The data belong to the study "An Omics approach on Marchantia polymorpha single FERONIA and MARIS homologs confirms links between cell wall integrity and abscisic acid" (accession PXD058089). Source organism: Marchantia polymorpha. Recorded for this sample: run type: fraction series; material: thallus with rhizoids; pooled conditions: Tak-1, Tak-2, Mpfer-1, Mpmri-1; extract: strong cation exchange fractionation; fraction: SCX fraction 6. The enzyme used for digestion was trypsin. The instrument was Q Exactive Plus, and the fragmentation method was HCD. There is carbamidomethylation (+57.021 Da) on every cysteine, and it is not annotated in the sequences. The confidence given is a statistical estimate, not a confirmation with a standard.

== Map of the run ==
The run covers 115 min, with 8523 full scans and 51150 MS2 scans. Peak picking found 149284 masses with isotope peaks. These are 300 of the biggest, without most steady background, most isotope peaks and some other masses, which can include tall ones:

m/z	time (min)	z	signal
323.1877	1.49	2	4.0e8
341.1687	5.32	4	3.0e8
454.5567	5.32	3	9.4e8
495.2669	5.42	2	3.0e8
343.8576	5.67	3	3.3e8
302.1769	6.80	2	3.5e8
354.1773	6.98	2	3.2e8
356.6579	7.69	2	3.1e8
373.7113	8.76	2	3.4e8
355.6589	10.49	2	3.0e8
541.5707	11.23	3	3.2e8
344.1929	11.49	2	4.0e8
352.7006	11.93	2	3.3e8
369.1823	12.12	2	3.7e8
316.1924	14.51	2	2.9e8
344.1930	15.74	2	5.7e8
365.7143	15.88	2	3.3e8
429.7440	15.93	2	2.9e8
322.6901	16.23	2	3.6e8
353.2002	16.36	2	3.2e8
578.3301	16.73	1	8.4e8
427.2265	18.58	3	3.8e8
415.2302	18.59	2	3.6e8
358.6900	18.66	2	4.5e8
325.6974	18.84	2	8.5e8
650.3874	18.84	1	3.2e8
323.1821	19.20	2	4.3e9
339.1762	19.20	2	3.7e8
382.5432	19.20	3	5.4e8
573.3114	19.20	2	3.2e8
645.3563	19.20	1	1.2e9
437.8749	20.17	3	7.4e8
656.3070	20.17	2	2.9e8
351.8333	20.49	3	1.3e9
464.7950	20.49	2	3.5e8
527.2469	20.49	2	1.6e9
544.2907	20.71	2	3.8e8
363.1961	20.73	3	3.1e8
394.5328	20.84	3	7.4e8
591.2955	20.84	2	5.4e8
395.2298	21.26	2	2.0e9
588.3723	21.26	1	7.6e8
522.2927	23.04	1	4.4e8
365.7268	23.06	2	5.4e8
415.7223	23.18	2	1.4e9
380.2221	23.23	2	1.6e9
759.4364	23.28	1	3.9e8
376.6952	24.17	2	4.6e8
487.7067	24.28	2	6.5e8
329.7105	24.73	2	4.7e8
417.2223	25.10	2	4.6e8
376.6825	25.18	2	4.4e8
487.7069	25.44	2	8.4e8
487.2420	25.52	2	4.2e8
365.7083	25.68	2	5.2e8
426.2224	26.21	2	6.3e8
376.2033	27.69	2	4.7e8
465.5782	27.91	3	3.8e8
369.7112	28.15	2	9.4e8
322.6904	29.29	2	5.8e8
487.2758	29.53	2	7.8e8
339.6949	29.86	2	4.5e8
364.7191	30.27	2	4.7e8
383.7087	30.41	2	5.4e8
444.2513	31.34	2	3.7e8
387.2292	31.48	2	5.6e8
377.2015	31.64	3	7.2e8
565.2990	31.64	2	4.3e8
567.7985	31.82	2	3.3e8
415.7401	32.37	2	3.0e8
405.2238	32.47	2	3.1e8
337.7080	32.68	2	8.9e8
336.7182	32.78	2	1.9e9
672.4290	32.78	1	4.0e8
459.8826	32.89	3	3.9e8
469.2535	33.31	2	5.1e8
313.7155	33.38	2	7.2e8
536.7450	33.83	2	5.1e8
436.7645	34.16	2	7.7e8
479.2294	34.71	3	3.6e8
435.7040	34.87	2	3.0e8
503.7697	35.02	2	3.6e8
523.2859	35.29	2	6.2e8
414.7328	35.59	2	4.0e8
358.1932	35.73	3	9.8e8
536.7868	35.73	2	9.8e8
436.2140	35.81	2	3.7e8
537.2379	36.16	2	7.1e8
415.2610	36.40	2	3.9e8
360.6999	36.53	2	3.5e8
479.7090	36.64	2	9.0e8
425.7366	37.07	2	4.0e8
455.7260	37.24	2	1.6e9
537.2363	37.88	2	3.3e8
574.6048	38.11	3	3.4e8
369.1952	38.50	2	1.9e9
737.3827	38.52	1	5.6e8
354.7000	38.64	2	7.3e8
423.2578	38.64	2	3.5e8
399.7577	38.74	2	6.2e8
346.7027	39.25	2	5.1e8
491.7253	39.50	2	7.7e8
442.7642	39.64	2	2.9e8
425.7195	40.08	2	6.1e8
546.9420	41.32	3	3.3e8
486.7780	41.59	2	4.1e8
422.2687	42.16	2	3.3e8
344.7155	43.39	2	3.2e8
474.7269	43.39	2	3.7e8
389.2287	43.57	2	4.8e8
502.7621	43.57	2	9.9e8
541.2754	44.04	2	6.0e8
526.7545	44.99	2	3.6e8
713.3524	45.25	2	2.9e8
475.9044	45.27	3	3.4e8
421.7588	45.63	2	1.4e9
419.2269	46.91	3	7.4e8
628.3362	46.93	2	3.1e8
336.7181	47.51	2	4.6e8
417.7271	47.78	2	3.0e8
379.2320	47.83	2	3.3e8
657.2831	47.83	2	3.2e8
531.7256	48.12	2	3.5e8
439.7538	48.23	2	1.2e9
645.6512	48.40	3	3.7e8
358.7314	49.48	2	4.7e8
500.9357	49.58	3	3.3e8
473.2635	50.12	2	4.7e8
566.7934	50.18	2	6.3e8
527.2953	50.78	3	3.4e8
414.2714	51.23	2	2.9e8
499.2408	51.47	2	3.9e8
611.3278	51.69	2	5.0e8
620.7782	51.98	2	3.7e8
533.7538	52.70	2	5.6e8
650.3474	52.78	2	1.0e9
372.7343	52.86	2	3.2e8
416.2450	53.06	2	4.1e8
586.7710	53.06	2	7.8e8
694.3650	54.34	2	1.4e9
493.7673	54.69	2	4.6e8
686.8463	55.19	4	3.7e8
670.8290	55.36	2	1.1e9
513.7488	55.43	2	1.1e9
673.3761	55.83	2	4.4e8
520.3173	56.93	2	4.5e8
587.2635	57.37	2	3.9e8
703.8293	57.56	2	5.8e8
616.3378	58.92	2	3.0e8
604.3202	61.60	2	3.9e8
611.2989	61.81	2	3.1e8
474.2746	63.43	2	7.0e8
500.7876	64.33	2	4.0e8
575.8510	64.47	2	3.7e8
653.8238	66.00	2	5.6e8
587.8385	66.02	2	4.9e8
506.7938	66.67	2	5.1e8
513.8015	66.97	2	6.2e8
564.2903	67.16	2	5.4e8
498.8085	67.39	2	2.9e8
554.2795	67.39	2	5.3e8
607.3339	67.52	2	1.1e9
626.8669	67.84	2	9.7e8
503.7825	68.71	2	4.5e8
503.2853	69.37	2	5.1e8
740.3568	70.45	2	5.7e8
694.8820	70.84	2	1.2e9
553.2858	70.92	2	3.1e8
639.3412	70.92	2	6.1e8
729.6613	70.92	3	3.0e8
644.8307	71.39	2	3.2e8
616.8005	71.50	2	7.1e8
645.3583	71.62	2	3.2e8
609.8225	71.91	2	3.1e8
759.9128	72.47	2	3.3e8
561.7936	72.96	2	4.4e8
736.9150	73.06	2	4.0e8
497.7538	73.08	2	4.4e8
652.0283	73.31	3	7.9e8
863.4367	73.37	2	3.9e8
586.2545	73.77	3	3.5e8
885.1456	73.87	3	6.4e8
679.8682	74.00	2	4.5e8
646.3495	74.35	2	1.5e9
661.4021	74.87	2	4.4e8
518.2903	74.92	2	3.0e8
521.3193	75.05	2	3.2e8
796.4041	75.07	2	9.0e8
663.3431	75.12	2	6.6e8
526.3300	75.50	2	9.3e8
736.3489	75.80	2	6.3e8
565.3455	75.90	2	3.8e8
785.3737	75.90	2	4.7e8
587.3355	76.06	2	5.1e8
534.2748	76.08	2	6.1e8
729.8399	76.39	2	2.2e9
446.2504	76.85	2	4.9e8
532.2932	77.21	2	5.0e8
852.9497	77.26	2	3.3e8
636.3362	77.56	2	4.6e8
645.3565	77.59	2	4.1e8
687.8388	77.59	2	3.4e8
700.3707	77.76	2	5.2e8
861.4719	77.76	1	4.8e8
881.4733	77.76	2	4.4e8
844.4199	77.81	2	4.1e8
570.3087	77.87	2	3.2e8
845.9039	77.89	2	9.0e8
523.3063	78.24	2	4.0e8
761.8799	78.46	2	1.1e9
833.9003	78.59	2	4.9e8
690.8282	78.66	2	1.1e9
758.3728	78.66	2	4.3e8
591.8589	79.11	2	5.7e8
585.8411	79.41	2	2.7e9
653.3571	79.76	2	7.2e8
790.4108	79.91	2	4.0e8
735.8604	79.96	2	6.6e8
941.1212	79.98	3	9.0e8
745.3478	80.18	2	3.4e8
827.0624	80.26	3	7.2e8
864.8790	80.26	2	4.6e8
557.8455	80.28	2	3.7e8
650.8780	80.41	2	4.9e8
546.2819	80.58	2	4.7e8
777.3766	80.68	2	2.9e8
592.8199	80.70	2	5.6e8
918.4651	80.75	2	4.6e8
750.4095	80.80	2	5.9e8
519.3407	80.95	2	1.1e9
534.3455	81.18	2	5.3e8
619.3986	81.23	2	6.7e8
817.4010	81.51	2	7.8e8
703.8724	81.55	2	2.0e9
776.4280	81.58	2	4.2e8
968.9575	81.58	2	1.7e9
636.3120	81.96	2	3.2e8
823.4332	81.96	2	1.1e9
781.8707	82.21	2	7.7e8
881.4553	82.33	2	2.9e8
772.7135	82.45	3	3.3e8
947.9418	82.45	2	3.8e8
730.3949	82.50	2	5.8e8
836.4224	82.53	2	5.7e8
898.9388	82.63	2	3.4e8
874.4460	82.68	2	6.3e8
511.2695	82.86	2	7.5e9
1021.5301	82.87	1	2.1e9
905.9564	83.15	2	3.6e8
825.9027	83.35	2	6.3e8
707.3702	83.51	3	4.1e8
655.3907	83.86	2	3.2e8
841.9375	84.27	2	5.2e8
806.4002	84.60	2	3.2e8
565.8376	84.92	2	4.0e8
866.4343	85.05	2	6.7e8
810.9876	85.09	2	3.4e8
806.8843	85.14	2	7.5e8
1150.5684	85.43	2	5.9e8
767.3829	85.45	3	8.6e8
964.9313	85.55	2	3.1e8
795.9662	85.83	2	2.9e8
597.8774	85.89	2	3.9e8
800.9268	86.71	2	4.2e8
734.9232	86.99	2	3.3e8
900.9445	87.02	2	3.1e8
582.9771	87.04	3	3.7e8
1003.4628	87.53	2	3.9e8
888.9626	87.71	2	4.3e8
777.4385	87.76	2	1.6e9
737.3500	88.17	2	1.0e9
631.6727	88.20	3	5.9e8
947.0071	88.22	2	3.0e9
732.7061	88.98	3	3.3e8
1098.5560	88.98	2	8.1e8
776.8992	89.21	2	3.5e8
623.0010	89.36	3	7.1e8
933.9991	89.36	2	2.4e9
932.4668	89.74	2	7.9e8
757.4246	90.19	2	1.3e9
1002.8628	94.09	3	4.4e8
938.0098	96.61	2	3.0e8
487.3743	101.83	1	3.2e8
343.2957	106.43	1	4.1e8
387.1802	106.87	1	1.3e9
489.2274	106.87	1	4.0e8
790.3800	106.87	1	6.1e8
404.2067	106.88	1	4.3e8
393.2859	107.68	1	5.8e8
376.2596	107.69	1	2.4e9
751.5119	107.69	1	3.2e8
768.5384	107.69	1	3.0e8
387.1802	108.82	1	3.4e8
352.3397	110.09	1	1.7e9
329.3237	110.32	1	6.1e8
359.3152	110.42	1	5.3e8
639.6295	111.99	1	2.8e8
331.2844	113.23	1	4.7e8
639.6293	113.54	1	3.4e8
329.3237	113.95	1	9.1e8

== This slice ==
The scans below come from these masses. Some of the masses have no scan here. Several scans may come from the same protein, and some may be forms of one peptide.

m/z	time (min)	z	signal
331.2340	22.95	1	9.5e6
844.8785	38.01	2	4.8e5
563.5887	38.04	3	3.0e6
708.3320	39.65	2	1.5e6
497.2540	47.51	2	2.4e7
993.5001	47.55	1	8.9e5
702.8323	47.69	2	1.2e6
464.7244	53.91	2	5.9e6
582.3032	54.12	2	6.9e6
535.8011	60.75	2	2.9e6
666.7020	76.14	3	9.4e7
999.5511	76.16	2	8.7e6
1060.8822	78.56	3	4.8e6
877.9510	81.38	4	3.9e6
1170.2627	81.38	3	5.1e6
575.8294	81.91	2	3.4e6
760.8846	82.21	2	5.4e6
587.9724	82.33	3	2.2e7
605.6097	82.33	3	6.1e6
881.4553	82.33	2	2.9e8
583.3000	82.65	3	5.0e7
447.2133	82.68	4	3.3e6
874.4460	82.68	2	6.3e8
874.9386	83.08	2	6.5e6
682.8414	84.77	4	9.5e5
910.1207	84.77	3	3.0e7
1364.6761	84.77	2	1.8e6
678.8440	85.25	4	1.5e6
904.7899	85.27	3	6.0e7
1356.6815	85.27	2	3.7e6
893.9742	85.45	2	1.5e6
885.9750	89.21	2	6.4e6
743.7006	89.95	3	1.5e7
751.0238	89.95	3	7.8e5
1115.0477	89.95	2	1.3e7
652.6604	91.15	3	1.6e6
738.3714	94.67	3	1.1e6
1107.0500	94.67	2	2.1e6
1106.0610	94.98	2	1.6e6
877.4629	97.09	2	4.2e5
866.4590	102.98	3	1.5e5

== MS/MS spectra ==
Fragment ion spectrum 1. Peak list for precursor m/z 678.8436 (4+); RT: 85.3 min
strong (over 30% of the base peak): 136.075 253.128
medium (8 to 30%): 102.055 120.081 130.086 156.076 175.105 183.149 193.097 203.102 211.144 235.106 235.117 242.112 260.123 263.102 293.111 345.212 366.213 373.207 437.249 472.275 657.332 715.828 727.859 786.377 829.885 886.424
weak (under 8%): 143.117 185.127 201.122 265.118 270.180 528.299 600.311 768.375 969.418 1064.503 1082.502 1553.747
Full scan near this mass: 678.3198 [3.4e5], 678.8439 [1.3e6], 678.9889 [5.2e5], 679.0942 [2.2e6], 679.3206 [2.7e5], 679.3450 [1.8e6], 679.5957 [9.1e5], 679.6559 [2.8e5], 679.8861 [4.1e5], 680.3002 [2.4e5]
ID: TTGIVLDSGDGVTHTVPIYEGYALPH
How sure: high, 99%
Protein: a variant or close relative of Actin (AXG93_763s1220, A0A176WPP5)
Annotated peaks: immonium E 102.055; immonium Y 136.075; y1+ 156.076; a2+ 175.105; internal PI-CO 183.149; internal AL 185.127; internal VT 201.122; b2+ 203.102; internal PI 211.144; internal YA 235.106; y2-H2O+ 235.117; b3-H2O+ 242.112; y2+ 253.128; b3+ 260.123; internal YE-CO 265.118; internal GIV 270.180; internal YE 293.111; a4+ 345.212; y3+ 366.213; b4+ 373.207; y4+ 437.249; b5+ 472.275; y5+ 600.311; y6+ 657.332; b15++ 727.859; y7+ 786.377; y20++ 1064.503

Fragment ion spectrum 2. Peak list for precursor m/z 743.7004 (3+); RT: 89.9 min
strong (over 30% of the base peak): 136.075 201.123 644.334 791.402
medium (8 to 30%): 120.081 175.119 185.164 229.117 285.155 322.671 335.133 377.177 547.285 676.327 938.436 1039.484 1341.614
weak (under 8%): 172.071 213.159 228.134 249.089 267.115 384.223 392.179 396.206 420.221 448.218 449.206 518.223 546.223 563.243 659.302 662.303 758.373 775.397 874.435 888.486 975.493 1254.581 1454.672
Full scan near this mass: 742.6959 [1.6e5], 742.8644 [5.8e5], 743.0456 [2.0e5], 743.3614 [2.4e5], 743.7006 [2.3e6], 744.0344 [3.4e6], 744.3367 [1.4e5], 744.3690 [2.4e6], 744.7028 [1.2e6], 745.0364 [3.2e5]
ID: DLYGNIVLSGGTTM[Oxidation]FPGISDR
How sure: high, 99%
Protein: a variant or close relative of Actin (AXG93_763s1220, A0A176WPP5)
Annotated peaks: immonium F 120.081; immonium Y 136.075; internal GN 172.071; y1+ 175.119; internal IV-CO 185.164; a2+ 201.123; internal IV 213.159; internal NI 228.134; b2+ 229.117; internal TM[Oxidation] 249.089; internal GNI 285.155; y6++ 322.671; internal YGN 335.133; y3+ 377.177; internal GNIV 384.223; b3+ 392.179; y7++ 396.206; internal LYGN 448.218; b4+ 449.206; b5-NH3+ 546.223; y5+ 547.285; b5+ 563.243; y6+ 644.334; b6-NH3+ 659.302; y13-H2O++ 662.303; b6+ 676.327; b7-NH3+ 758.373; b7+ 775.397; y7+ 791.402; y8-CH4SO+ 874.435; b8+ 888.486; y8+ 938.436; y9-CH4SO+ 975.493; y9+ 1039.484; y12+ 1254.581; y13+ 1341.614; y14+ 1454.672

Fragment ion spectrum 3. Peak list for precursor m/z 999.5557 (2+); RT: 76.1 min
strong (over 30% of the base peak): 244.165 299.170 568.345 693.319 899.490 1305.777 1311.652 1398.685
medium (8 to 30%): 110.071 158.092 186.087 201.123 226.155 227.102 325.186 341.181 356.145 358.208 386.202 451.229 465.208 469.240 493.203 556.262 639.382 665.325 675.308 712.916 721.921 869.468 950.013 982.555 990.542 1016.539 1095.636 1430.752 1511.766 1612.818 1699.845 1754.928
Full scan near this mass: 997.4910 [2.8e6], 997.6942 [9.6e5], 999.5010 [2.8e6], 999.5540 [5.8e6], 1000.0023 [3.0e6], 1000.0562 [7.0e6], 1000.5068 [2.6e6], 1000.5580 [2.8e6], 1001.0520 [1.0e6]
ID: VTPEEHPILLTEAPLNPK
How sure: fairly high, 90%
Protein: a variant or close relative of Actin (AXG93_763s1220, A0A176WPP5)
Annotated peaks: immonium H 110.071; b2+ 201.123; y2-H2O+ 226.155; internal PE 227.102; y2+ 244.165; internal PLN 325.186; y3-NH3+ 341.181; internal PEE 356.145; y3+ 358.208; internal PEEH 493.203; b5+ 556.262; y5+ 568.345; y6+ 639.382; a6+ 665.325; b6-H2O+ 675.308; b6+ 693.319; y13-H2O++ 712.916; y13++ 721.921; y8+ 869.468; y16++ 899.490; y17++ 950.013; y9+ 982.555; parent-H2O++ 990.542; b9+ 1016.539; y10+ 1095.636; y12+ 1305.777; b13+ 1430.752; b16+ 1754.928

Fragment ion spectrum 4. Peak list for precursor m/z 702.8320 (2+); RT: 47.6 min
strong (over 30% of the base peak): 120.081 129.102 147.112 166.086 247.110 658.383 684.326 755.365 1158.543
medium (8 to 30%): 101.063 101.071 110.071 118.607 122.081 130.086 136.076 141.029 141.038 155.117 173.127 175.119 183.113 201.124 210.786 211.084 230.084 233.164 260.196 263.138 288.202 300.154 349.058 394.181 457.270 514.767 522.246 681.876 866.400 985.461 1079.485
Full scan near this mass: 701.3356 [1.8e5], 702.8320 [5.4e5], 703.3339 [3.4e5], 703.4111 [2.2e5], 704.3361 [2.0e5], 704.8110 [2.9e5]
ID: VM[Oxidation]FQQAPSHLSSG
How sure: fairly high, 90%
Protein: Rab-GAP TBC domain-containing protein (Mp_7g15660, A0AAF6C018)
Annotated peaks: immonium Q 101.071; immonium H 110.071; immonium F 120.081; b2-CH4SO+ 183.113; b2+ 247.110; b3+ 394.181; b4+ 522.246; y7+ 684.326; y8+ 755.365; y9-NH3+ 866.400; y11+ 1158.543

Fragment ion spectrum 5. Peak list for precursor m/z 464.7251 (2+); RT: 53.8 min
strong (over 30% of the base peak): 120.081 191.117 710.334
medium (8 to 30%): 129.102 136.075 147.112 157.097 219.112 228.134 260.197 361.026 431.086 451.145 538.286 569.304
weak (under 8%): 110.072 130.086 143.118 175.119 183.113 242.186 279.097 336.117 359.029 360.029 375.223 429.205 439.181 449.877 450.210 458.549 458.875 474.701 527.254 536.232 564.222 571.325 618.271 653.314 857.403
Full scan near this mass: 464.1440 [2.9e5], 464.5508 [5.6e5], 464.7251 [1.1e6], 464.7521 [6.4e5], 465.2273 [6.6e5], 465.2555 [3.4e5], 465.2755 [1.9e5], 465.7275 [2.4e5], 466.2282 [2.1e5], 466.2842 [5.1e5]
ID: AFGDYDLK
How sure: high, 99%
Protein: PPM-type phosphatase domain-containing protein (AXG93_3205s1010, A0A176WPC1)
Annotated peaks: immonium F 120.081; y1-H2O+ 129.102; y1-NH3+ 130.086; immonium Y 136.075; y1+ 147.112; a2+ 191.117; b2+ 219.112; y2-H2O+ 242.186; y2+ 260.197; internal DY 279.097; internal GDY 336.117; y3+ 375.223; y7++ 429.205; internal GDYD 451.145; y4+ 538.286; y5+ 653.314; y6+ 710.334; y7+ 857.403

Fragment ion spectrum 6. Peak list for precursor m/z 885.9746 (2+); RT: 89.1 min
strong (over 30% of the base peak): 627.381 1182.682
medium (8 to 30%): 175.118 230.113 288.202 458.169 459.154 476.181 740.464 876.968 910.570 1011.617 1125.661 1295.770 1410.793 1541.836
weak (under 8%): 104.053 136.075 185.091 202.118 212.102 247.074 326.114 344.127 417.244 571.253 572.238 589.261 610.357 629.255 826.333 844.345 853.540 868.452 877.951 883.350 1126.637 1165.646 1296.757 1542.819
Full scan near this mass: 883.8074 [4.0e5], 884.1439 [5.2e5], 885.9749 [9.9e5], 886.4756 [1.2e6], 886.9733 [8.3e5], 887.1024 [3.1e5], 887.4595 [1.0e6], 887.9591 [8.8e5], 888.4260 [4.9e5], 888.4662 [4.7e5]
ID: QTMDLGNTGLIPLEIR
How sure: high, 99%
Protein: Methanethiol oxidase (AXG93_4101s1030, A0A176VE88)
Annotated peaks: immonium M 104.053; y1+ 175.118; a2+ 202.118; b2-H2O+ 212.102; b2+ 230.113; internal MD 247.074; y2+ 288.202; b3-NH3+ 344.127; y3+ 417.244; b4-H2O+ 458.169; b4-NH3+ 459.154; b4+ 476.181; b5-H2O+ 571.253; b5-NH3+ 572.238; b5+ 589.261; y5-NH3+ 610.357; y5+ 627.381; b6-NH3+ 629.255; y6+ 740.464; b8-NH3+ 844.345; y7+ 853.540; parent-H2O++ 876.968; y8+ 910.570; y9+ 1011.617; y10+ 1125.661; y11-NH3+ 1165.646; y11+ 1182.682; y12+ 1295.770; y13+ 1410.793; y14+ 1541.836

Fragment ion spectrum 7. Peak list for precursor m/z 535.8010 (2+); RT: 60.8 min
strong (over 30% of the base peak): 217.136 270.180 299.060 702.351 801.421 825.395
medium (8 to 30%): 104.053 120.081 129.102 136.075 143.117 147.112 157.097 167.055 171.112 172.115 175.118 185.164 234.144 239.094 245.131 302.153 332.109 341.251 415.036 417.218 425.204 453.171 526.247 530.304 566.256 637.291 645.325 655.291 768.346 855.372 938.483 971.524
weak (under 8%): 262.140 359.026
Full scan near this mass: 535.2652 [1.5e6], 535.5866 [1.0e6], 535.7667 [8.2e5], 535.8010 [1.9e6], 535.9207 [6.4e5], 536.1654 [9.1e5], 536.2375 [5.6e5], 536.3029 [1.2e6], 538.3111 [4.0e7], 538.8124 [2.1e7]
ID: VGLVGDLANGR
How sure: high, 99%
Protein: aspartate carbamoyltransferase (AXG93_1275s1060, A0A176VPE6)
Annotated peaks: a2+ 129.102; b2+ 157.097; y1+ 175.118; b3+ 270.180; y4+ 417.218; y5+ 530.304; y6+ 645.325; y7+ 702.351; y8+ 801.421; y10+ 971.524
Looks chimeric with: EHDALAISDEVYDK (3+), giving y1+ 147.112; y2+ 262.140; y3+ 425.204; b4+ 453.171; b5+ 566.256; b6+ 637.291; y7+ 855.372

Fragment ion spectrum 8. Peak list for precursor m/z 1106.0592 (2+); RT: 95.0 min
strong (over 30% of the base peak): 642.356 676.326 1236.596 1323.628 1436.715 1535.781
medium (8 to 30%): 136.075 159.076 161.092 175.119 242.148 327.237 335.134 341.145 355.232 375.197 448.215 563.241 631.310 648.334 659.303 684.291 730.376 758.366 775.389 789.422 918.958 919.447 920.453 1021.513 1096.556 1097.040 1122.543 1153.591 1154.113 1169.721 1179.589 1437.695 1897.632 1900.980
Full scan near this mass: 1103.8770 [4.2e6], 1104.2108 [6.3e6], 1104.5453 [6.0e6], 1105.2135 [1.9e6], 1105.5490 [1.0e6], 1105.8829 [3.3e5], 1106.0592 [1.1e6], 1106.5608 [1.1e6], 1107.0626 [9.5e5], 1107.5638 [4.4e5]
ID: DLYGNIVLSGGTTMFPGIAER
How sure: high, 99%
Protein: Actin (AXG93_763s1220, A0A176WPP5)
Annotated peaks: immonium Y 136.075; internal GT 159.076; y1+ 175.119; internal GIA 242.148; internal YGN 335.134; y3+ 375.197; internal LYGN 448.215; b5+ 563.241; y6+ 642.356; a6+ 648.334; b6-NH3+ 659.303; b6+ 676.326; b7-NH3+ 758.366; b7+ 775.389; y7+ 789.422; y8+ 920.453; y9+ 1021.513; parent-H2O++ 1097.040; y10+ 1122.543; y11+ 1179.589; y12+ 1236.596; y13+ 1323.628; y14+ 1436.715; y15+ 1535.781

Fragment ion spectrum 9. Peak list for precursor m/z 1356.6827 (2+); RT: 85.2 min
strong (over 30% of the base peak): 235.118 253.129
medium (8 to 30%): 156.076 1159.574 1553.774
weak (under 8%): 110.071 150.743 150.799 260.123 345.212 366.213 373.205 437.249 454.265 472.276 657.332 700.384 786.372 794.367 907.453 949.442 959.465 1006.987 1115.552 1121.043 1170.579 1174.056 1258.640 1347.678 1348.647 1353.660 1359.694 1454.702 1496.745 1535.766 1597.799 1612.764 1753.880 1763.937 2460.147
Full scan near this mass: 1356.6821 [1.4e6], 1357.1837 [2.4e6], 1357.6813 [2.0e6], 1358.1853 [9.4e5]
Same neutral mass as scan 1, at another charge and at about the same time. The peaks in common include that scan's b4+, b5+, y1+, y2+, y3+, y4+, y6+ and y7+.
ID: TTGIVLDSGDGVTHTVPIYEGYALPH
How sure: high, 99%
Protein: a variant or close relative of Actin (AXG93_763s1220, A0A176WPP5)
Annotated peaks: immonium H 110.071; y1+ 156.076; y2-H2O+ 235.118; y2+ 253.129; b3+ 260.123; a4+ 345.212; y3+ 366.213; b4+ 373.205; y4+ 437.249; b5-H2O+ 454.265; b5+ 472.276; y6+ 657.332; b7+ 700.384; y7+ 786.372; y8+ 949.442; b10+ 959.465; y19++ 1006.987; b12+ 1115.552; y21++ 1121.043; y10+ 1159.574; y22++ 1170.579; b23++ 1174.056; y11+ 1258.640; parent-H2O++ 1347.678; b14+ 1353.660; y12+ 1359.694; b15+ 1454.702; y13+ 1496.745; b16-H2O+ 1535.766; b16+ 1553.774; y14+ 1597.799; y16+ 1753.880

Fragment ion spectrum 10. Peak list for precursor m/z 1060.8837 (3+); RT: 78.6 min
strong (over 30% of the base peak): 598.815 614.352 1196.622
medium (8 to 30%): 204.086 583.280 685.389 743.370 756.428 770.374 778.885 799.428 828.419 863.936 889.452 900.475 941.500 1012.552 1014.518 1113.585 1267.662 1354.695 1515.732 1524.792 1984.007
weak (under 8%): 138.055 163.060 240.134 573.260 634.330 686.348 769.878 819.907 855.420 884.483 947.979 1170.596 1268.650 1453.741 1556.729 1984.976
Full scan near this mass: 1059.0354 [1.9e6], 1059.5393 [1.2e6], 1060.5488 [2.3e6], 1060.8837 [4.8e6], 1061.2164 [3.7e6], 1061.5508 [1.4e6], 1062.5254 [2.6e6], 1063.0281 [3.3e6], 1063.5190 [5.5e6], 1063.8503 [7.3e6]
ID: RSVDDLITNVGSGGGGAVAVSAPSAGGAAAPAAVEK isolated at M+1
How sure: high, 99%
Protein: 60S acidic ribosomal protein P1 (AXG93_1275s1220, A0A176VN31)
Annotated peaks: internal AAP 240.134; b5+ 573.260; y14++ 598.815; y6+ 614.352; y15++ 634.330; y7+ 685.389; b6+ 686.348; b16++ 743.370; y8+ 756.428; b17-H2O++ 769.878; b17-NH3++ 770.374; b17++ 778.885; b7+ 799.428; b18-NH3++ 819.907; b18++ 828.419; b19-NH3++ 855.420; b19++ 863.936; y10+ 884.483; b8+ 900.475; y11+ 941.500; b21-H2O++ 947.979; y12+ 1012.552; b9+ 1014.518; b10+ 1113.585; b11+ 1170.596; y14+ 1196.622; y15+ 1267.662; y16+ 1354.695; y17+ 1453.741; y18+ 1524.792; b22+ 1984.007

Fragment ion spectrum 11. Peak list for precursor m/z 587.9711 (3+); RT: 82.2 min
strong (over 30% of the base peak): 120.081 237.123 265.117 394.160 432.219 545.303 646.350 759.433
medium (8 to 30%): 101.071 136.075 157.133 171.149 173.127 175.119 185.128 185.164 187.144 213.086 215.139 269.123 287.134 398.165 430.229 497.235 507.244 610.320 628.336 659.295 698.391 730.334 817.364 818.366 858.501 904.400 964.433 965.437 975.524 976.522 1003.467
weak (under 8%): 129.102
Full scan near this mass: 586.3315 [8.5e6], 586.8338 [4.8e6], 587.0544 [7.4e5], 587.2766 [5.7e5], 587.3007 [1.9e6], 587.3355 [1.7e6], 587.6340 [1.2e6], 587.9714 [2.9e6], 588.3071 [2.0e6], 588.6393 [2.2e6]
ID: TYELPDGQVITIGAER
How sure: high, 99%
Protein: a variant or close relative of Actin (AXG93_763s1220, A0A176WPP5)
Annotated peaks: immonium Q 101.071; immonium Y 136.075; y1+ 175.119; internal IT-CO 187.144; internal PD 213.086; internal IT 215.139; a2+ 237.123; b2+ 265.117; y2-NH3+ 287.134; b3+ 394.160; internal PDGQ 398.165; y4+ 432.219; internal PDGQV 497.235; b4+ 507.244; y5+ 545.303; internal PDGQVI 610.320; y12++ 628.336; y6+ 646.350; y7+ 759.433; y8+ 858.501; b8+ 904.400; b9+ 1003.467

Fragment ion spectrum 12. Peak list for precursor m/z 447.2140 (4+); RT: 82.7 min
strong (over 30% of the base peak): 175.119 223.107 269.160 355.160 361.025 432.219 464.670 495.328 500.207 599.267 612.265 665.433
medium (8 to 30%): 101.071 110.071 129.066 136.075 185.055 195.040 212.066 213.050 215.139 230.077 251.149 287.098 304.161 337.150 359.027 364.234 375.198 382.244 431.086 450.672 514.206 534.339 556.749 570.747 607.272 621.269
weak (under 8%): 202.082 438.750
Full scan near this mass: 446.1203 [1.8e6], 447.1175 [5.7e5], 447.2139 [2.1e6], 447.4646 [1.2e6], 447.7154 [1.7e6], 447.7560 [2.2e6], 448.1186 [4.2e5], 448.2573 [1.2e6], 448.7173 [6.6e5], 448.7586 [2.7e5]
ID: SYELPDGQVITIGAER plus a calcium ion in place of two protons (+37.947 Da), site not determined
How sure: low, 40%
Next best: other (low, 60%)
Protein: Actin (AXG93_763s1220, A0A176WPP5), if the peptide is right
Annotated peaks: immonium Q 101.071; immonium Y 136.075; y1+ 175.119; a2+ 223.107; y2+ 304.161; y3+ 375.198; y4+ 432.219

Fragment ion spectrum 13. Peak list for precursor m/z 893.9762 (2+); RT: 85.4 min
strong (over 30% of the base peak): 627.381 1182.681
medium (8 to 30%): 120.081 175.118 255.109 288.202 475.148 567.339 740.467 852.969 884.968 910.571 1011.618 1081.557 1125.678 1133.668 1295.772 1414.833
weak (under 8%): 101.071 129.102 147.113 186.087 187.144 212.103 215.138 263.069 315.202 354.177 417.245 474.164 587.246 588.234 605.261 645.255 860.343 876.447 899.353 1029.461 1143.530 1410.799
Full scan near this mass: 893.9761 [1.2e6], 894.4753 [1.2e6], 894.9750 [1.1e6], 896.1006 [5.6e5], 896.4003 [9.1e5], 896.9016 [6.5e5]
Against scan 6, the neutral mass is about 16.00 Da heavier. The peaks in common include scan 6's y3+, y5+, y6+, y8+, y9+, y11+, y12+ and y13+. Shifted by that mass: scan 6's b5+ to 605.261.
ID: QTM[Oxidation]DLGNTGLIPLEIR
How sure: high, 99%
Protein: Methanethiol oxidase (AXG93_4101s1030, A0A176VE88)
Annotated peaks: a1+ 101.071; y1+ 175.118; b2-H2O+ 212.103; internal M[Oxidation]D 263.069; y2+ 288.202; y3+ 417.245; b4-H2O+ 474.164; b4-NH3+ 475.148; b5-H2O+ 587.246; b5-NH3+ 588.234; b5+ 605.261; y5+ 627.381; b6-NH3+ 645.255; y6+ 740.467; b8-NH3+ 860.343; parent-H2O++ 884.968; y8+ 910.571; y9+ 1011.618; b10-H2O+ 1029.461; b11-NH3+ 1143.530; y11+ 1182.681; y12+ 1295.772; y13+ 1410.799

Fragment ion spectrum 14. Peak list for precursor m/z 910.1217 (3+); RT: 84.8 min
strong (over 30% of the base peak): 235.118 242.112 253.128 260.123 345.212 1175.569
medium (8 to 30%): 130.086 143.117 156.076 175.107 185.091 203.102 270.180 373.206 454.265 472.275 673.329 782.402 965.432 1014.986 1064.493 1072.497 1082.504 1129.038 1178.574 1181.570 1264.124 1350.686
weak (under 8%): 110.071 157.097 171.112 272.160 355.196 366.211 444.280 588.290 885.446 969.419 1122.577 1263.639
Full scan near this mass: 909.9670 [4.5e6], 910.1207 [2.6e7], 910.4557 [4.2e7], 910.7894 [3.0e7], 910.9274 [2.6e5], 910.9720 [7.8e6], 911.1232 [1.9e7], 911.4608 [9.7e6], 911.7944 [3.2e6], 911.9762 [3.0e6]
ID: TTGIVLDSGDGVTHTVPIYEGYSLPH
How sure: high, 99%
Protein: Actin (AXG93_763s1220, A0A176WPP5)
Annotated peaks: immonium H 110.071; internal GI-CO 143.117; y1+ 156.076; internal GV 157.097; internal GI 171.112; a2+ 175.107; b2-H2O+ 185.091; b2+ 203.102; y2-H2O+ 235.118; b3-H2O+ 242.112; y2+ 253.128; b3+ 260.123; internal GIV 270.180; internal TGI 272.160; a4+ 345.212; b4-H2O+ 355.196; y3+ 366.211; b4+ 373.206; a5+ 444.280; b5-H2O+ 454.265; b5+ 472.275; y10++ 588.290; y6+ 673.329; y16++ 885.446; y8+ 965.432; y19++ 1014.986; y20++ 1072.497; y21++ 1129.038; y10+ 1175.569; y22++ 1178.574

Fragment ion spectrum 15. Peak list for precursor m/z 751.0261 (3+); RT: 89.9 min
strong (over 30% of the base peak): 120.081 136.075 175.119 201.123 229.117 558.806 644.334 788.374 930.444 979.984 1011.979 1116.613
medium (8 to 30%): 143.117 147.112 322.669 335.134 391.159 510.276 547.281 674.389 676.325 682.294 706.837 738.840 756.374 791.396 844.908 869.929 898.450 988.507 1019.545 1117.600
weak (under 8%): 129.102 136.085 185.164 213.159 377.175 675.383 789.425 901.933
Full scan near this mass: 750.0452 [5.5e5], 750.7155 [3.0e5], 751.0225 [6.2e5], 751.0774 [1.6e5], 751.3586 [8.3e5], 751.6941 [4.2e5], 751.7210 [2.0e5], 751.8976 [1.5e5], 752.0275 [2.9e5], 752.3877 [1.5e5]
ID: unidentified

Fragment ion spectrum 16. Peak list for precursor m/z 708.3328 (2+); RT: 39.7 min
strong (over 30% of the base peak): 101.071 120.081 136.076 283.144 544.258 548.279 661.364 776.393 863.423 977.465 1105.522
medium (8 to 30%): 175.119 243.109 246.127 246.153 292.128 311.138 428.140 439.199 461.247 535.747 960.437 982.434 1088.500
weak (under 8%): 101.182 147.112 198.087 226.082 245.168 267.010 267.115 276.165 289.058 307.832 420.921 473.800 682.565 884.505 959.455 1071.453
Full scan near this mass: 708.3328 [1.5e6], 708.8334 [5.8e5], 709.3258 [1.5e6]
ID: FYQNSDISSQAR
How sure: high, 99%
Protein: Homeobox domain-containing protein (AXG93_1964s1070, A0A176VWY0)
Annotated peaks: immonium Q 101.071; immonium F 120.081; immonium Y 136.076; y1+ 175.119; internal QN 243.109; y2+ 246.153; a2+ 283.144; internal YQ 292.128; b2+ 311.138; b3+ 439.199; y4+ 461.247; y10-H2O++ 544.258; y5+ 548.279; y6+ 661.364; y7+ 776.393; y8+ 863.423; y9-H2O+ 959.455; y9-NH3+ 960.437; y9+ 977.465; y10-NH3+ 1088.500; y10+ 1105.522

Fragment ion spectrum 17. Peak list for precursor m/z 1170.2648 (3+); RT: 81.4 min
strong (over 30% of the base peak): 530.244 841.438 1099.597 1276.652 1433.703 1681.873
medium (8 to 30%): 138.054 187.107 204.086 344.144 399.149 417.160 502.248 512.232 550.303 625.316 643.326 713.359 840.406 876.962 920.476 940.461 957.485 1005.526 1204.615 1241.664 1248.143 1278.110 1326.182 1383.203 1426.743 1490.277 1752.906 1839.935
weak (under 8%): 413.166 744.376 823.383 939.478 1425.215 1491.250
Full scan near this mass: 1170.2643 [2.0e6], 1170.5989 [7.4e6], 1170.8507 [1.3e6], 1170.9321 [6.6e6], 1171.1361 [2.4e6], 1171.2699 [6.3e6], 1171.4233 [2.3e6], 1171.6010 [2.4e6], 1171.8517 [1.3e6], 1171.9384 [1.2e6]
ID: SVDDLITNVGSGGGGAVAVSAPSAGGAAAPAAVEKVEEK
How sure: fairly high, 90%
Protein: 60S acidic ribosomal protein P1 (AXG93_1275s1220, A0A176VN31)
Annotated peaks: b2+ 187.107; internal DDL 344.144; b4-H2O+ 399.149; b4+ 417.160; a5+ 502.248; b5-H2O+ 512.232; b5+ 530.244; y10++ 550.303; b6-H2O+ 625.316; b6+ 643.326; b7+ 744.376; b8-H2O+ 840.406; y18++ 841.438; y19++ 876.962; y20++ 920.476; b9-H2O+ 939.478; b9-NH3+ 940.461; b9+ 957.485; y22++ 1005.526; y10+ 1099.597; y28++ 1204.615; y12+ 1241.664; y29++ 1248.143; y30++ 1276.652; y31++ 1326.182; y32++ 1383.203; y33-NH3++ 1425.215; y15+ 1426.743; y34++ 1490.277; y18+ 1681.873; y19+ 1752.906; y20+ 1839.935

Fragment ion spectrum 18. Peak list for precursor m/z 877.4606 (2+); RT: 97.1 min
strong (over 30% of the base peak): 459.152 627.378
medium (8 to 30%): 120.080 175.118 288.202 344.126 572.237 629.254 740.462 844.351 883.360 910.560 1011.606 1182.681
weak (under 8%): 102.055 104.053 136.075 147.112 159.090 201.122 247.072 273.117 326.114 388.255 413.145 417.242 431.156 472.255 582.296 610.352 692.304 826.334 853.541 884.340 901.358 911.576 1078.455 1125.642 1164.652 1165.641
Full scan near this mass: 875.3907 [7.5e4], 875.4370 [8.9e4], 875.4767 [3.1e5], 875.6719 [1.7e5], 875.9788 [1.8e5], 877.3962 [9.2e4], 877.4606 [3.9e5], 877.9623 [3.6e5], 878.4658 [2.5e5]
Relative to scan 6, this peptide measures about 17.03 Da lighter. Shared peaks include that scan's y3+, y5+, y6+, y7+, y8+, y9+, y10+ and y11+. Shifted by that mass: that scan's b4+ to 459.152, b5+ to 572.237.
ID: [Gln->pyro-Glu]-QTMDLGNTGLIPLEIR
How sure: high, 99%
Protein: Methanethiol oxidase (AXG93_4101s1030, A0A176VE88)
Annotated peaks: immonium E 102.055; immonium M 104.053; y1+ 175.118; internal MD 247.072; internal GNT 273.117; y2+ 288.202; b3-H2O+ 326.114; b3+ 344.126; y3+ 417.242; a4+ 431.156; b4+ 459.152; b5+ 572.237; y5-NH3+ 610.352; y5+ 627.378; b6+ 629.254; y6+ 740.462; b8-H2O+ 826.334; b8+ 844.351; y7+ 853.541; b9-H2O+ 883.360; b9-NH3+ 884.340; b9+ 901.358; y8+ 910.560; y9+ 1011.606; y10+ 1125.642; y11-H2O+ 1164.652; y11-NH3+ 1165.641; y11+ 1182.681

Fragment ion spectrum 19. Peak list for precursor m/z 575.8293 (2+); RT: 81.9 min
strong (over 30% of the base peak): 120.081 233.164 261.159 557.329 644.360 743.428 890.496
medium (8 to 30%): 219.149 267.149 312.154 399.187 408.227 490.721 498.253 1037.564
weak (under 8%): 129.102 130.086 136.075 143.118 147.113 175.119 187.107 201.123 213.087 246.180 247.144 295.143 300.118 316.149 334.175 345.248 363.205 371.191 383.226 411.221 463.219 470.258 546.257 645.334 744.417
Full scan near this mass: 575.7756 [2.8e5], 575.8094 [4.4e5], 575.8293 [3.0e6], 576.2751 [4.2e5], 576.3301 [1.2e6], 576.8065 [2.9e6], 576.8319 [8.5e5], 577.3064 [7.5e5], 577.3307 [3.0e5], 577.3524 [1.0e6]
ID: IFFVSPDVVK
How sure: high, 99%
Protein: aspartate carbamoyltransferase (AXG93_1275s1060, A0A176VPE6)
Annotated peaks: immonium F 120.081; y1-H2O+ 129.102; y1-NH3+ 130.086; y1+ 147.113; internal VS 187.107; internal PD 213.087; internal FV-CO 219.149; a2+ 233.164; y2+ 246.180; internal FV 247.144; b2+ 261.159; internal FF-CO 267.149; internal FF 295.143; internal SPD 300.118; internal PDV 312.154; internal FVS 334.175; y3+ 345.248; internal VSPD 399.187; b3+ 408.227; internal PDVV 411.221; y5+ 557.329; y6+ 644.360; y7+ 743.428; y8+ 890.496; y9+ 1037.564

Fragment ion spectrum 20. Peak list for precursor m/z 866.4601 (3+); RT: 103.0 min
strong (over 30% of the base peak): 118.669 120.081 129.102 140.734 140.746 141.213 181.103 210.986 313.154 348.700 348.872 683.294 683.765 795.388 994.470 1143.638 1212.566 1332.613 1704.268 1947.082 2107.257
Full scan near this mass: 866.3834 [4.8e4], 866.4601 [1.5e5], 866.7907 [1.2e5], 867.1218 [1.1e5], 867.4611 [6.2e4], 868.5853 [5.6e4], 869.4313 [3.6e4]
ID: not identified

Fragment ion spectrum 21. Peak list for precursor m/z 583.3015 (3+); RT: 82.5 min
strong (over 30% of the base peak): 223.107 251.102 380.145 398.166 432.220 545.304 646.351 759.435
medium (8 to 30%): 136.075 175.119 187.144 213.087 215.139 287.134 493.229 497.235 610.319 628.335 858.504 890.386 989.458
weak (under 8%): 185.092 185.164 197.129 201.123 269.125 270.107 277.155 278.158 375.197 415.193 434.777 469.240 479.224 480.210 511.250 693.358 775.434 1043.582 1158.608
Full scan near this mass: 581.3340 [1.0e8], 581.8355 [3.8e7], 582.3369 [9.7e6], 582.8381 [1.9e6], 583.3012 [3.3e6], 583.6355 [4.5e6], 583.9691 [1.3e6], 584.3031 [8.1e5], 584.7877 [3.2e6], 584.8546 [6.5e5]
ID: SYELPDGQVITIGAER
How sure: high, 99%
Protein: Actin (AXG93_763s1220, A0A176WPP5)
Annotated peaks: immonium Y 136.075; y1+ 175.119; internal PD-CO 185.092; internal IT-CO 187.144; internal IT-H2O 197.129; internal PD 213.087; internal IT 215.139; a2+ 223.107; b2+ 251.102; internal PDG 270.107; y2-NH3+ 287.134; y3+ 375.197; b3+ 380.145; internal PDGQ 398.166; y4-NH3+ 415.193; y4+ 432.220; b4+ 493.229; internal PDGQV 497.235; y5+ 545.304; internal PDGQVI 610.319; y12++ 628.335; y6+ 646.351; y7+ 759.435; y8+ 858.504; b8+ 890.386; b9+ 989.458; y10+ 1043.582; y11+ 1158.608

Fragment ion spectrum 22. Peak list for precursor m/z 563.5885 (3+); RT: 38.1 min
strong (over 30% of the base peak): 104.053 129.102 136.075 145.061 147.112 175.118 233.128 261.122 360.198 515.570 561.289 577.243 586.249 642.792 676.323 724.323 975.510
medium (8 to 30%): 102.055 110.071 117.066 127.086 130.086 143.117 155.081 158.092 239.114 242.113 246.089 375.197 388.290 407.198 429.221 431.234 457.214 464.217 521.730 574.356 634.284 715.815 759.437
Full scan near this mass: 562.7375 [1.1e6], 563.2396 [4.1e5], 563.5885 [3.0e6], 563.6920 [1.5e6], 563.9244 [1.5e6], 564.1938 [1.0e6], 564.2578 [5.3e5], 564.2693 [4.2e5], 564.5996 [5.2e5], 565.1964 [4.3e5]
ID: SGPYLEDNHDSVAER
How sure: high, 99%
Protein: BAH domain-containing protein (AXG93_2912s1560, A0A176WIZ5)
Annotated peaks: immonium E 102.055; immonium H 110.071; a2+ 117.066; internal GP-CO 127.086; immonium Y 136.075; b2+ 145.061; internal GP 155.081; y1-NH3+ 158.092; y1+ 175.118; internal PY-CO 233.128; b3+ 242.113; internal PY 261.122; y3+ 375.197; y7++ 407.198; y8++ 464.217; y13+++ 515.570; y9++ 521.730; y10-H2O++ 577.243; y10++ 586.249; y11-NH3++ 634.284; y11++ 642.792; y6+ 676.323; y12-NH3++ 715.815; y12++ 724.323

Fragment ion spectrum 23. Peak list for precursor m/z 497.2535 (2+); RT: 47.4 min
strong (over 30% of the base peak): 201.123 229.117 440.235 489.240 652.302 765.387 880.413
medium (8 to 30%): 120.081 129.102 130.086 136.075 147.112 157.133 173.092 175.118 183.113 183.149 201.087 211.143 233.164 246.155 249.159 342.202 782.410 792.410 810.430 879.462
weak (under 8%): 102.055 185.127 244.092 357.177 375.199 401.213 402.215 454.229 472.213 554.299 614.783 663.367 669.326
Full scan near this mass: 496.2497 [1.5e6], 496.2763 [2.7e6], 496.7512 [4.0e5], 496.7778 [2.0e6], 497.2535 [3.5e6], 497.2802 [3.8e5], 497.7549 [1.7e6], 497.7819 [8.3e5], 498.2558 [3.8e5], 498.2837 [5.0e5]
ID: IDLYNEAR
How sure: high, 99%
Protein: aspartate carbamoyltransferase (AXG93_1275s1060, A0A176VPE6)
Annotated peaks: immonium E 102.055; immonium Y 136.075; internal EA-CO 173.092; y1+ 175.118; internal EA 201.087; a2+ 201.123; b2+ 229.117; internal NE 244.092; y2+ 246.155; b3+ 342.202; y3+ 375.199; y4-NH3+ 472.213; y4+ 489.240; y5+ 652.302; y6+ 765.387; y7+ 880.413

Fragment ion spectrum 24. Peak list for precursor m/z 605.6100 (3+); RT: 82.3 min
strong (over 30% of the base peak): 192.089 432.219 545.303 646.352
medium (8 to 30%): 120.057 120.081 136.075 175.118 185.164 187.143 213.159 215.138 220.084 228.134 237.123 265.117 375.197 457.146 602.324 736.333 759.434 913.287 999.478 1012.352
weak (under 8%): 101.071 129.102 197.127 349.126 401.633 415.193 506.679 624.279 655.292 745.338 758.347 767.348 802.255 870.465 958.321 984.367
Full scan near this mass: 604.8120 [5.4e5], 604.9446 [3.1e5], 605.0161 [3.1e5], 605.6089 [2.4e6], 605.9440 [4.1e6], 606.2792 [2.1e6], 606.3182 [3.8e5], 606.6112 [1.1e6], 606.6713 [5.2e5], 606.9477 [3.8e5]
ID: TYELPDGQVITIGAER, carrying an iron(III) ion in place of three protons (+52.911 Da) at an undetermined site
How sure: low, 40%
Next best: other (low, 60%)
Protein: a variant or close relative of Actin (AXG93_763s1220, A0A176WPP5), if the peptide is right
Annotated peaks: immonium Q 101.071; immonium Y 136.075; y1+ 175.118; internal VI-CO 185.164; internal IT-CO 187.143; internal IT-H2O 197.127; internal VI 213.159; internal IT 215.138; internal QV 228.134; a2+ 237.123; b2+ 265.117; y3+ 375.197; y4-NH3+ 415.193; y4+ 432.219; y5+ 545.303; y6+ 646.352; y7+ 759.434

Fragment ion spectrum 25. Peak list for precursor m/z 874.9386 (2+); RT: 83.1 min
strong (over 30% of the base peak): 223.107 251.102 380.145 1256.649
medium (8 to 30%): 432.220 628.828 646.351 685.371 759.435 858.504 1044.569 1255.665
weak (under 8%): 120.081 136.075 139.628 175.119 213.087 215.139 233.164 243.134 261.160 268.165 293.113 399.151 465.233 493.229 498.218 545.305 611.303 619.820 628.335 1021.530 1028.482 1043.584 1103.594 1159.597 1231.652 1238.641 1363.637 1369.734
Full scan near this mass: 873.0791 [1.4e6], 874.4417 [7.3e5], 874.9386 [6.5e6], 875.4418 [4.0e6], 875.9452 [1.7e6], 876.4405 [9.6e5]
Compared with scan 21, this peptide measures about 0.98 Da heavier. Shared peaks include that scan's b3+, b4+, y1+, y4+, y5+, y6+, y7+ and y8+. Shifted by that mass, divided by the ion's charge: scan 21's y10+ to 1044.569, y11+ to 1159.597, y12++ to 628.828.
ID: SYELPDGQ[Deamidated]VITIGAER
How sure: fairly high, 95%
Protein: Actin (AXG93_763s1220, A0A176WPP5)
Annotated peaks: immonium Y 136.075; y1+ 175.119; internal PD 213.087; internal IT 215.139; a2+ 223.107; internal EL 243.134; b2+ 251.102; internal YE 293.113; b3+ 380.145; internal PDGQ[Deamidated] 399.151; y4+ 432.220; a4+ 465.233; b4+ 493.229; internal PDGQ[Deamidated]V 498.218; y5+ 545.305; internal PDGQ[Deamidated]VI 611.303; y12-H2O++ 619.820; y6-H2O+ 628.335; y12++ 628.828; y6+ 646.351; y13++ 685.371; y7+ 759.435; y8+ 858.504; y10+ 1044.569; y11+ 1159.597; y12-H2O+ 1238.641; y12+ 1256.649; y13+ 1369.734

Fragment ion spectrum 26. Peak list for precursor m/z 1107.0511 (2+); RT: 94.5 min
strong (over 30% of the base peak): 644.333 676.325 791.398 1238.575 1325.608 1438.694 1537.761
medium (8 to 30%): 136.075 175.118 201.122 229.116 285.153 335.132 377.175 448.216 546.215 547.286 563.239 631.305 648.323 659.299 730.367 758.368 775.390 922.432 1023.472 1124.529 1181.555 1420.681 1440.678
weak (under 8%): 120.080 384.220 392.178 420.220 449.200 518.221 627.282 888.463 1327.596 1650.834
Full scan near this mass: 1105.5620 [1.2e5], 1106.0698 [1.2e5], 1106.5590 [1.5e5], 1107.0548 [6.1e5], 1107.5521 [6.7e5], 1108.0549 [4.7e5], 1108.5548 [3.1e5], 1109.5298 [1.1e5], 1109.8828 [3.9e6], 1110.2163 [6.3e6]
Compared with scan 2, this peptide measures about 15.99 Da lighter. The peaks in common include that scan's b5+, b6+, b7+, y1+, y3+, y5+, y6+ and y7+. Shifted by that mass: that scan's y8+ to 922.432, y12+ to 1238.575, y13+ to 1325.608, y14+ to 1438.694.
ID: DLYGNIVLSGGTTMFPGISDR
How sure: high, 99%
Protein: a variant or close relative of Actin (AXG93_763s1220, A0A176WPP5)
Annotated peaks: immonium F 120.080; immonium Y 136.075; y1+ 175.118; a2+ 201.122; b2+ 229.116; internal GNI 285.153; internal YGN 335.132; y3+ 377.175; internal GNIV 384.220; b3+ 392.178; internal LYGN 448.216; b4+ 449.200; b5-NH3+ 546.215; y5+ 547.286; b5+ 563.239; y6+ 644.333; b6-NH3+ 659.299; b6+ 676.325; b7-NH3+ 758.368; b7+ 775.390; y7+ 791.398; y8+ 922.432; y10+ 1124.529; y11+ 1181.555; y12+ 1238.575; y13+ 1325.608; y14-H2O+ 1420.681; y14+ 1438.694; y15+ 1537.761; y16+ 1650.834

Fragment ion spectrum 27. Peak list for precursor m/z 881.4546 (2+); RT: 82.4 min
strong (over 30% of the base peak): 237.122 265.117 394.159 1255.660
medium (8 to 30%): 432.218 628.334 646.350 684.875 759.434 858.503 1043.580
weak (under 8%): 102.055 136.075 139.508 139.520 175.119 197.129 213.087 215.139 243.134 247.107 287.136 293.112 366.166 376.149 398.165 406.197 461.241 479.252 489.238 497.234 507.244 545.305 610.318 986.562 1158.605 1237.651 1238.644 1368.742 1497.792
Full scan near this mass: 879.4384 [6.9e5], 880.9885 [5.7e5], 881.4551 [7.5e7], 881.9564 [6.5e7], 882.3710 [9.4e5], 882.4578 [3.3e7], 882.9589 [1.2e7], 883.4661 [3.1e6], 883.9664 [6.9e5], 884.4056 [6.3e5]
Same neutral mass as scan 11, at another charge and at about the same time. Recurring here: scan 11's b4+, y1+, y4+, y5+, y6+, y7+, y8+ and y12++.
ID: TYELPDGQVITIGAER
How sure: high, 99%
Protein: a variant or close relative of Actin (AXG93_763s1220, A0A176WPP5)
Annotated peaks: immonium E 102.055; immonium Y 136.075; y1+ 175.119; internal IT-H2O 197.129; internal PD 213.087; internal IT 215.139; a2+ 237.122; internal EL 243.134; b2-H2O+ 247.107; b2+ 265.117; y2-NH3+ 287.136; internal YE 293.112; a3+ 366.166; b3-H2O+ 376.149; b3+ 394.159; internal PDGQ 398.165; internal YEL 406.197; y4+ 432.218; a4+ 479.252; b4-H2O+ 489.238; internal PDGQV 497.234; b4+ 507.244; y5+ 545.305; internal PDGQVI 610.318; y12++ 628.334; y6+ 646.350; y13++ 684.875; y7+ 759.434; y8+ 858.503; y9+ 986.562; y10+ 1043.580; y11+ 1158.605; y12-H2O+ 1237.651; y12-NH3+ 1238.644; y12+ 1255.660; y13+ 1368.742; y14+ 1497.792

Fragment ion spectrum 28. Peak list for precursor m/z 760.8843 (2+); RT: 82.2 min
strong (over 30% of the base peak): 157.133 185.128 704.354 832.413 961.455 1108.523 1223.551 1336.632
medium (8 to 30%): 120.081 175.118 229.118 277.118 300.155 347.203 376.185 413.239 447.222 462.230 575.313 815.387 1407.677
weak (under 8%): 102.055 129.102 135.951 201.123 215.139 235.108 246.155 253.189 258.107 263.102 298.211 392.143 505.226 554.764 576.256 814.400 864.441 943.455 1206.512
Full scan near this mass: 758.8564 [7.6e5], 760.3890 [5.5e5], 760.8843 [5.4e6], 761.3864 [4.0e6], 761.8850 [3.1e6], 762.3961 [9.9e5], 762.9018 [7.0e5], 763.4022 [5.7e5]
ID: IALDFEQEIDTAR
How sure: high, 99%
Protein: a variant or close relative of Actin (AXG93_763s1220, A0A176WPP5)
Annotated peaks: immonium E 102.055; immonium F 120.081; a2+ 157.133; y1+ 175.118; b2+ 185.128; internal LD-CO 201.123; internal LD 229.118; internal DF-CO 235.108; y2+ 246.155; internal EQ 258.107; internal DF 263.102; internal FE 277.118; b3+ 298.211; internal ALD 300.155; y3+ 347.203; internal LDF 376.185; internal DFE 392.143; b4+ 413.239; internal ALDF 447.222; y4+ 462.230; internal LDFE 505.226; y9++ 554.764; y5+ 575.313; y6+ 704.354; y7-H2O+ 814.400; y7-NH3+ 815.387; y7+ 832.413; y8+ 961.455; y9+ 1108.523; y10+ 1223.551; y11+ 1336.632; y12+ 1407.677

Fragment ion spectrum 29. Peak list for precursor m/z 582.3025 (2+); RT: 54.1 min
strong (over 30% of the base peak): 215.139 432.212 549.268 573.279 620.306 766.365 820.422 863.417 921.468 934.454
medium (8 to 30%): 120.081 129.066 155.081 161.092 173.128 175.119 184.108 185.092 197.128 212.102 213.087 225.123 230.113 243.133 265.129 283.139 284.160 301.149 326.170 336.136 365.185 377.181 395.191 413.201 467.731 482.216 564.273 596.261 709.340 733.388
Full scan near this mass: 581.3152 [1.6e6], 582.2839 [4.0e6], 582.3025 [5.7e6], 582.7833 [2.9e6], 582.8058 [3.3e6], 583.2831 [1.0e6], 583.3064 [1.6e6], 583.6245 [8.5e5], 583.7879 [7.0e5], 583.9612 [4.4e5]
ID: EITSLAPSSMK
How sure: high, 99%
Protein: Actin (AXG93_763s1220, A0A176WPP5)
Annotated peaks: internal PS 185.092; a2+ 215.139; b2-H2O+ 225.123; b2+ 243.133; b3-H2O+ 326.170; y3+ 365.185; b4-H2O+ 413.201; y5+ 549.268; y6+ 620.306; y7+ 733.388; y8+ 820.422; y9+ 921.468

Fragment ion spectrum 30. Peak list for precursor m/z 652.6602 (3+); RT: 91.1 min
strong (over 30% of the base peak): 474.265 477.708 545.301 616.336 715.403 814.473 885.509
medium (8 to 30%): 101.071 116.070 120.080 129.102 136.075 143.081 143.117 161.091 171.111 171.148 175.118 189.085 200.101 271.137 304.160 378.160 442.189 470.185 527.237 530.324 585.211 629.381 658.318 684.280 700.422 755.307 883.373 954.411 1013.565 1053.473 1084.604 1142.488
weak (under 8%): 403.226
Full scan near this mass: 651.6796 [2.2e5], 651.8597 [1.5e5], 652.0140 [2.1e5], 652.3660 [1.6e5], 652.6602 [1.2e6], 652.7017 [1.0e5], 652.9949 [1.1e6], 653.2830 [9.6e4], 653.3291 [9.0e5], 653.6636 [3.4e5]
ID: STPGDAEDVAQAVVAAAVER
How sure: high, 99%
Protein: PPM-type phosphatase domain-containing protein (AXG93_3205s1010, A0A176WPC1)
Annotated peaks: immonium Q 101.071; internal AA 143.081; internal VA-CO 143.117; a2+ 161.091; internal VA 171.111; y1+ 175.118; b2+ 189.085; internal AQ 200.101; internal AQA 271.137; y2+ 304.160; y3+ 403.226; internal PGDAE 470.185; y4+ 474.265; y5+ 545.301; internal PGDAED 585.211; y6+ 616.336; y7+ 715.403; y8+ 814.473; y9+ 885.509; y10+ 1013.565; y11+ 1084.604; b12+ 1142.488

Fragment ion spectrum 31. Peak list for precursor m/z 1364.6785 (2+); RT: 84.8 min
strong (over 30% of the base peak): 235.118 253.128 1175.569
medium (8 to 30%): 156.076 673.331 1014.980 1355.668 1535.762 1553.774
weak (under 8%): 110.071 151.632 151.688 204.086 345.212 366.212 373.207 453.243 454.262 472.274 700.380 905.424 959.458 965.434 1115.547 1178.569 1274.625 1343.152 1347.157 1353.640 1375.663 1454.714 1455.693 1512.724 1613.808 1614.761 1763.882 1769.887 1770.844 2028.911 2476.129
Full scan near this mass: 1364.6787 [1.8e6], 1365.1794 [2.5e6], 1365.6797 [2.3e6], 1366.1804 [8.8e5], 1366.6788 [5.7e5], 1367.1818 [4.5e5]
Same neutral mass as scan 14, at another charge and at about the same time. Recurring here: scan 14's y1+, y2+, y3+, y6+, y8+, y10+, y19++ and y22++.
ID: TTGIVLDSGDGVTHTVPIYEGYSLPH
How sure: high, 99%
Protein: Actin (AXG93_763s1220, A0A176WPP5)
Annotated peaks: immonium H 110.071; y1+ 156.076; y2-H2O+ 235.118; y2+ 253.128; a4+ 345.212; y3+ 366.212; b4+ 373.207; y4+ 453.243; b5-H2O+ 454.262; b5+ 472.274; y6+ 673.331; b7+ 700.380; b10+ 959.458; y8+ 965.434; y19++ 1014.980; b12+ 1115.547; y10+ 1175.569; y22++ 1178.569; y11+ 1274.625; b14+ 1353.640; parent-H2O++ 1355.668; y12+ 1375.663; b15+ 1454.714; y13+ 1512.724; b16-H2O+ 1535.762; b16+ 1553.774; y14+ 1613.808; y16+ 1769.887

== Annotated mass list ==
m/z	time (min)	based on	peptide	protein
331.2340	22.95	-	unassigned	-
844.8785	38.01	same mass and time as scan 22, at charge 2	SGPYLEDNHDSVAER	BAH domain-containing protein (A0A176WIZ5)
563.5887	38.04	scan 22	SGPYLEDNHDSVAER	BAH domain-containing protein (A0A176WIZ5)
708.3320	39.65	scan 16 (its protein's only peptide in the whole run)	FYQNSDISSQAR	Homeobox domain-containing protein (A0A176VWY0) (rests on one peptide)
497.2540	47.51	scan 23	IDLYNEAR	aspartate carbamoyltransferase (A0A176VPE6)
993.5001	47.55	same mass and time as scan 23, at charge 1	IDLYNEAR	aspartate carbamoyltransferase (A0A176VPE6)
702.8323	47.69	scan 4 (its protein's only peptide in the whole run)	VM[Oxidation]FQQAPSHLSSG	Rab-GAP TBC domain-containing protein (A0AAF6C018) (rests on one peptide)
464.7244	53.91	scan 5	AFGDYDLK	PPM-type phosphatase domain-containing protein (A0A176WPC1)
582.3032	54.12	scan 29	EITSLAPSSMK	Actin (A0A176WPP5)
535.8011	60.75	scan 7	VGLVGDLANGR	aspartate carbamoyltransferase (A0A176VPE6)
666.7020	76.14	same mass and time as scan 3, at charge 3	VTPEEHPILLTEAPLNPK	a variant or close relative of Actin (A0A176WPP5)
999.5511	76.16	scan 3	VTPEEHPILLTEAPLNPK	a variant or close relative of Actin (A0A176WPP5)
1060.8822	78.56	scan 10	RSVDDLITNVGSGGGGAVAVSAPSAGGAAAPAAVEK isolated at M+1	60S acidic ribosomal protein P1 (A0A176VN31)
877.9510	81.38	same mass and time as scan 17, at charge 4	SVDDLITNVGSGGGGAVAVSAPSAGGAAAPAAVEKVEEK	60S acidic ribosomal protein P1 (A0A176VN31)
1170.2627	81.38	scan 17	SVDDLITNVGSGGGGAVAVSAPSAGGAAAPAAVEKVEEK	60S acidic ribosomal protein P1 (A0A176VN31)
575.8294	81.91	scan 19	IFFVSPDVVK	aspartate carbamoyltransferase (A0A176VPE6)
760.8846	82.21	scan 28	IALDFEQEIDTAR	a variant or close relative of Actin (A0A176WPP5)
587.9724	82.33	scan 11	TYELPDGQVITIGAER	a variant or close relative of Actin (A0A176WPP5)
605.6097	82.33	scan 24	TYELPDGQVITIGAER, carrying an iron(III) ion in place of three protons (+52.911 Da) at an undetermined site (only a guess)	a variant or close relative of Actin (A0A176WPP5), if the peptide is right
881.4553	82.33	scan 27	TYELPDGQVITIGAER	a variant or close relative of Actin (A0A176WPP5)
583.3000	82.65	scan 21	SYELPDGQVITIGAER	Actin (A0A176WPP5)
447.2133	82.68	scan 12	SYELPDGQVITIGAER and a calcium ion in place of two protons (+37.947 Da), position not fixed by the fragments (only a guess)	Actin (A0A176WPP5), if the peptide is right
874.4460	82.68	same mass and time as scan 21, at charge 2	SYELPDGQVITIGAER	Actin (A0A176WPP5)
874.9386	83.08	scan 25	SYELPDGQ[Deamidated]VITIGAER	Actin (A0A176WPP5)
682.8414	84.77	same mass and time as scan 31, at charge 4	TTGIVLDSGDGVTHTVPIYEGYSLPH	Actin (A0A176WPP5)
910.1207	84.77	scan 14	TTGIVLDSGDGVTHTVPIYEGYSLPH	Actin (A0A176WPP5)
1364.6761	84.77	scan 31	TTGIVLDSGDGVTHTVPIYEGYSLPH	Actin (A0A176WPP5)
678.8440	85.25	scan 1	TTGIVLDSGDGVTHTVPIYEGYALPH	a variant or close relative of Actin (A0A176WPP5)
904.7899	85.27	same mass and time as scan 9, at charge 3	TTGIVLDSGDGVTHTVPIYEGYALPH	a variant or close relative of Actin (A0A176WPP5)
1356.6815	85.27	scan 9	TTGIVLDSGDGVTHTVPIYEGYALPH	a variant or close relative of Actin (A0A176WPP5)
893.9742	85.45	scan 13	QTM[Oxidation]DLGNTGLIPLEIR	Methanethiol oxidase (A0A176VE88)
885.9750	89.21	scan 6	QTMDLGNTGLIPLEIR	Methanethiol oxidase (A0A176VE88)
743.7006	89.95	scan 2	DLYGNIVLSGGTTM[Oxidation]FPGISDR	a variant or close relative of Actin (A0A176WPP5)
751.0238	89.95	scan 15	unassigned	-
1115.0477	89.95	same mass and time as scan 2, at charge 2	DLYGNIVLSGGTTM[Oxidation]FPGISDR	a variant or close relative of Actin (A0A176WPP5)
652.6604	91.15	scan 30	STPGDAEDVAQAVVAAAVER	PPM-type phosphatase domain-containing protein (A0A176WPC1)
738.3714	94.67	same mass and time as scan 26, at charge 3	DLYGNIVLSGGTTMFPGISDR	a variant or close relative of Actin (A0A176WPP5)
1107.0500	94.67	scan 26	DLYGNIVLSGGTTMFPGISDR	a variant or close relative of Actin (A0A176WPP5)
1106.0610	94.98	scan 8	DLYGNIVLSGGTTMFPGIAER	Actin (A0A176WPP5)
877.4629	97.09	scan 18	[Gln->pyro-Glu]-QTMDLGNTGLIPLEIR	Methanethiol oxidase (A0A176VE88)
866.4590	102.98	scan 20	unassigned	-

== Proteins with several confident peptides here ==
- Scans 1, 2, 3, 8, 9, 11, 14, 21, 25, 26, 27, 28, 29 and 31: 9 peptides of Actin (AXG93_763s1220, A0A176WPP5) or of its close relatives. Scans 12 and 24 may belong here too.
- Scans 5 and 30: 2 peptides of PPM-type phosphatase domain-containing protein (AXG93_3205s1010, A0A176WPC1). These scans cover residues 198-205 and 248-267 of its 319 residues.
- Scans 7, 19 and 23: 3 peptides of aspartate carbamoyltransferase (AXG93_1275s1060, A0A176VPE6). These scans cover residues 241-251, 268-277 and 323-330 of its 393 residues.
- Scans 10 and 17: 2 peptides of 60S acidic ribosomal protein P1 (AXG93_1275s1220, A0A176VN31). These scans cover residues 53-92 of its 110 residues.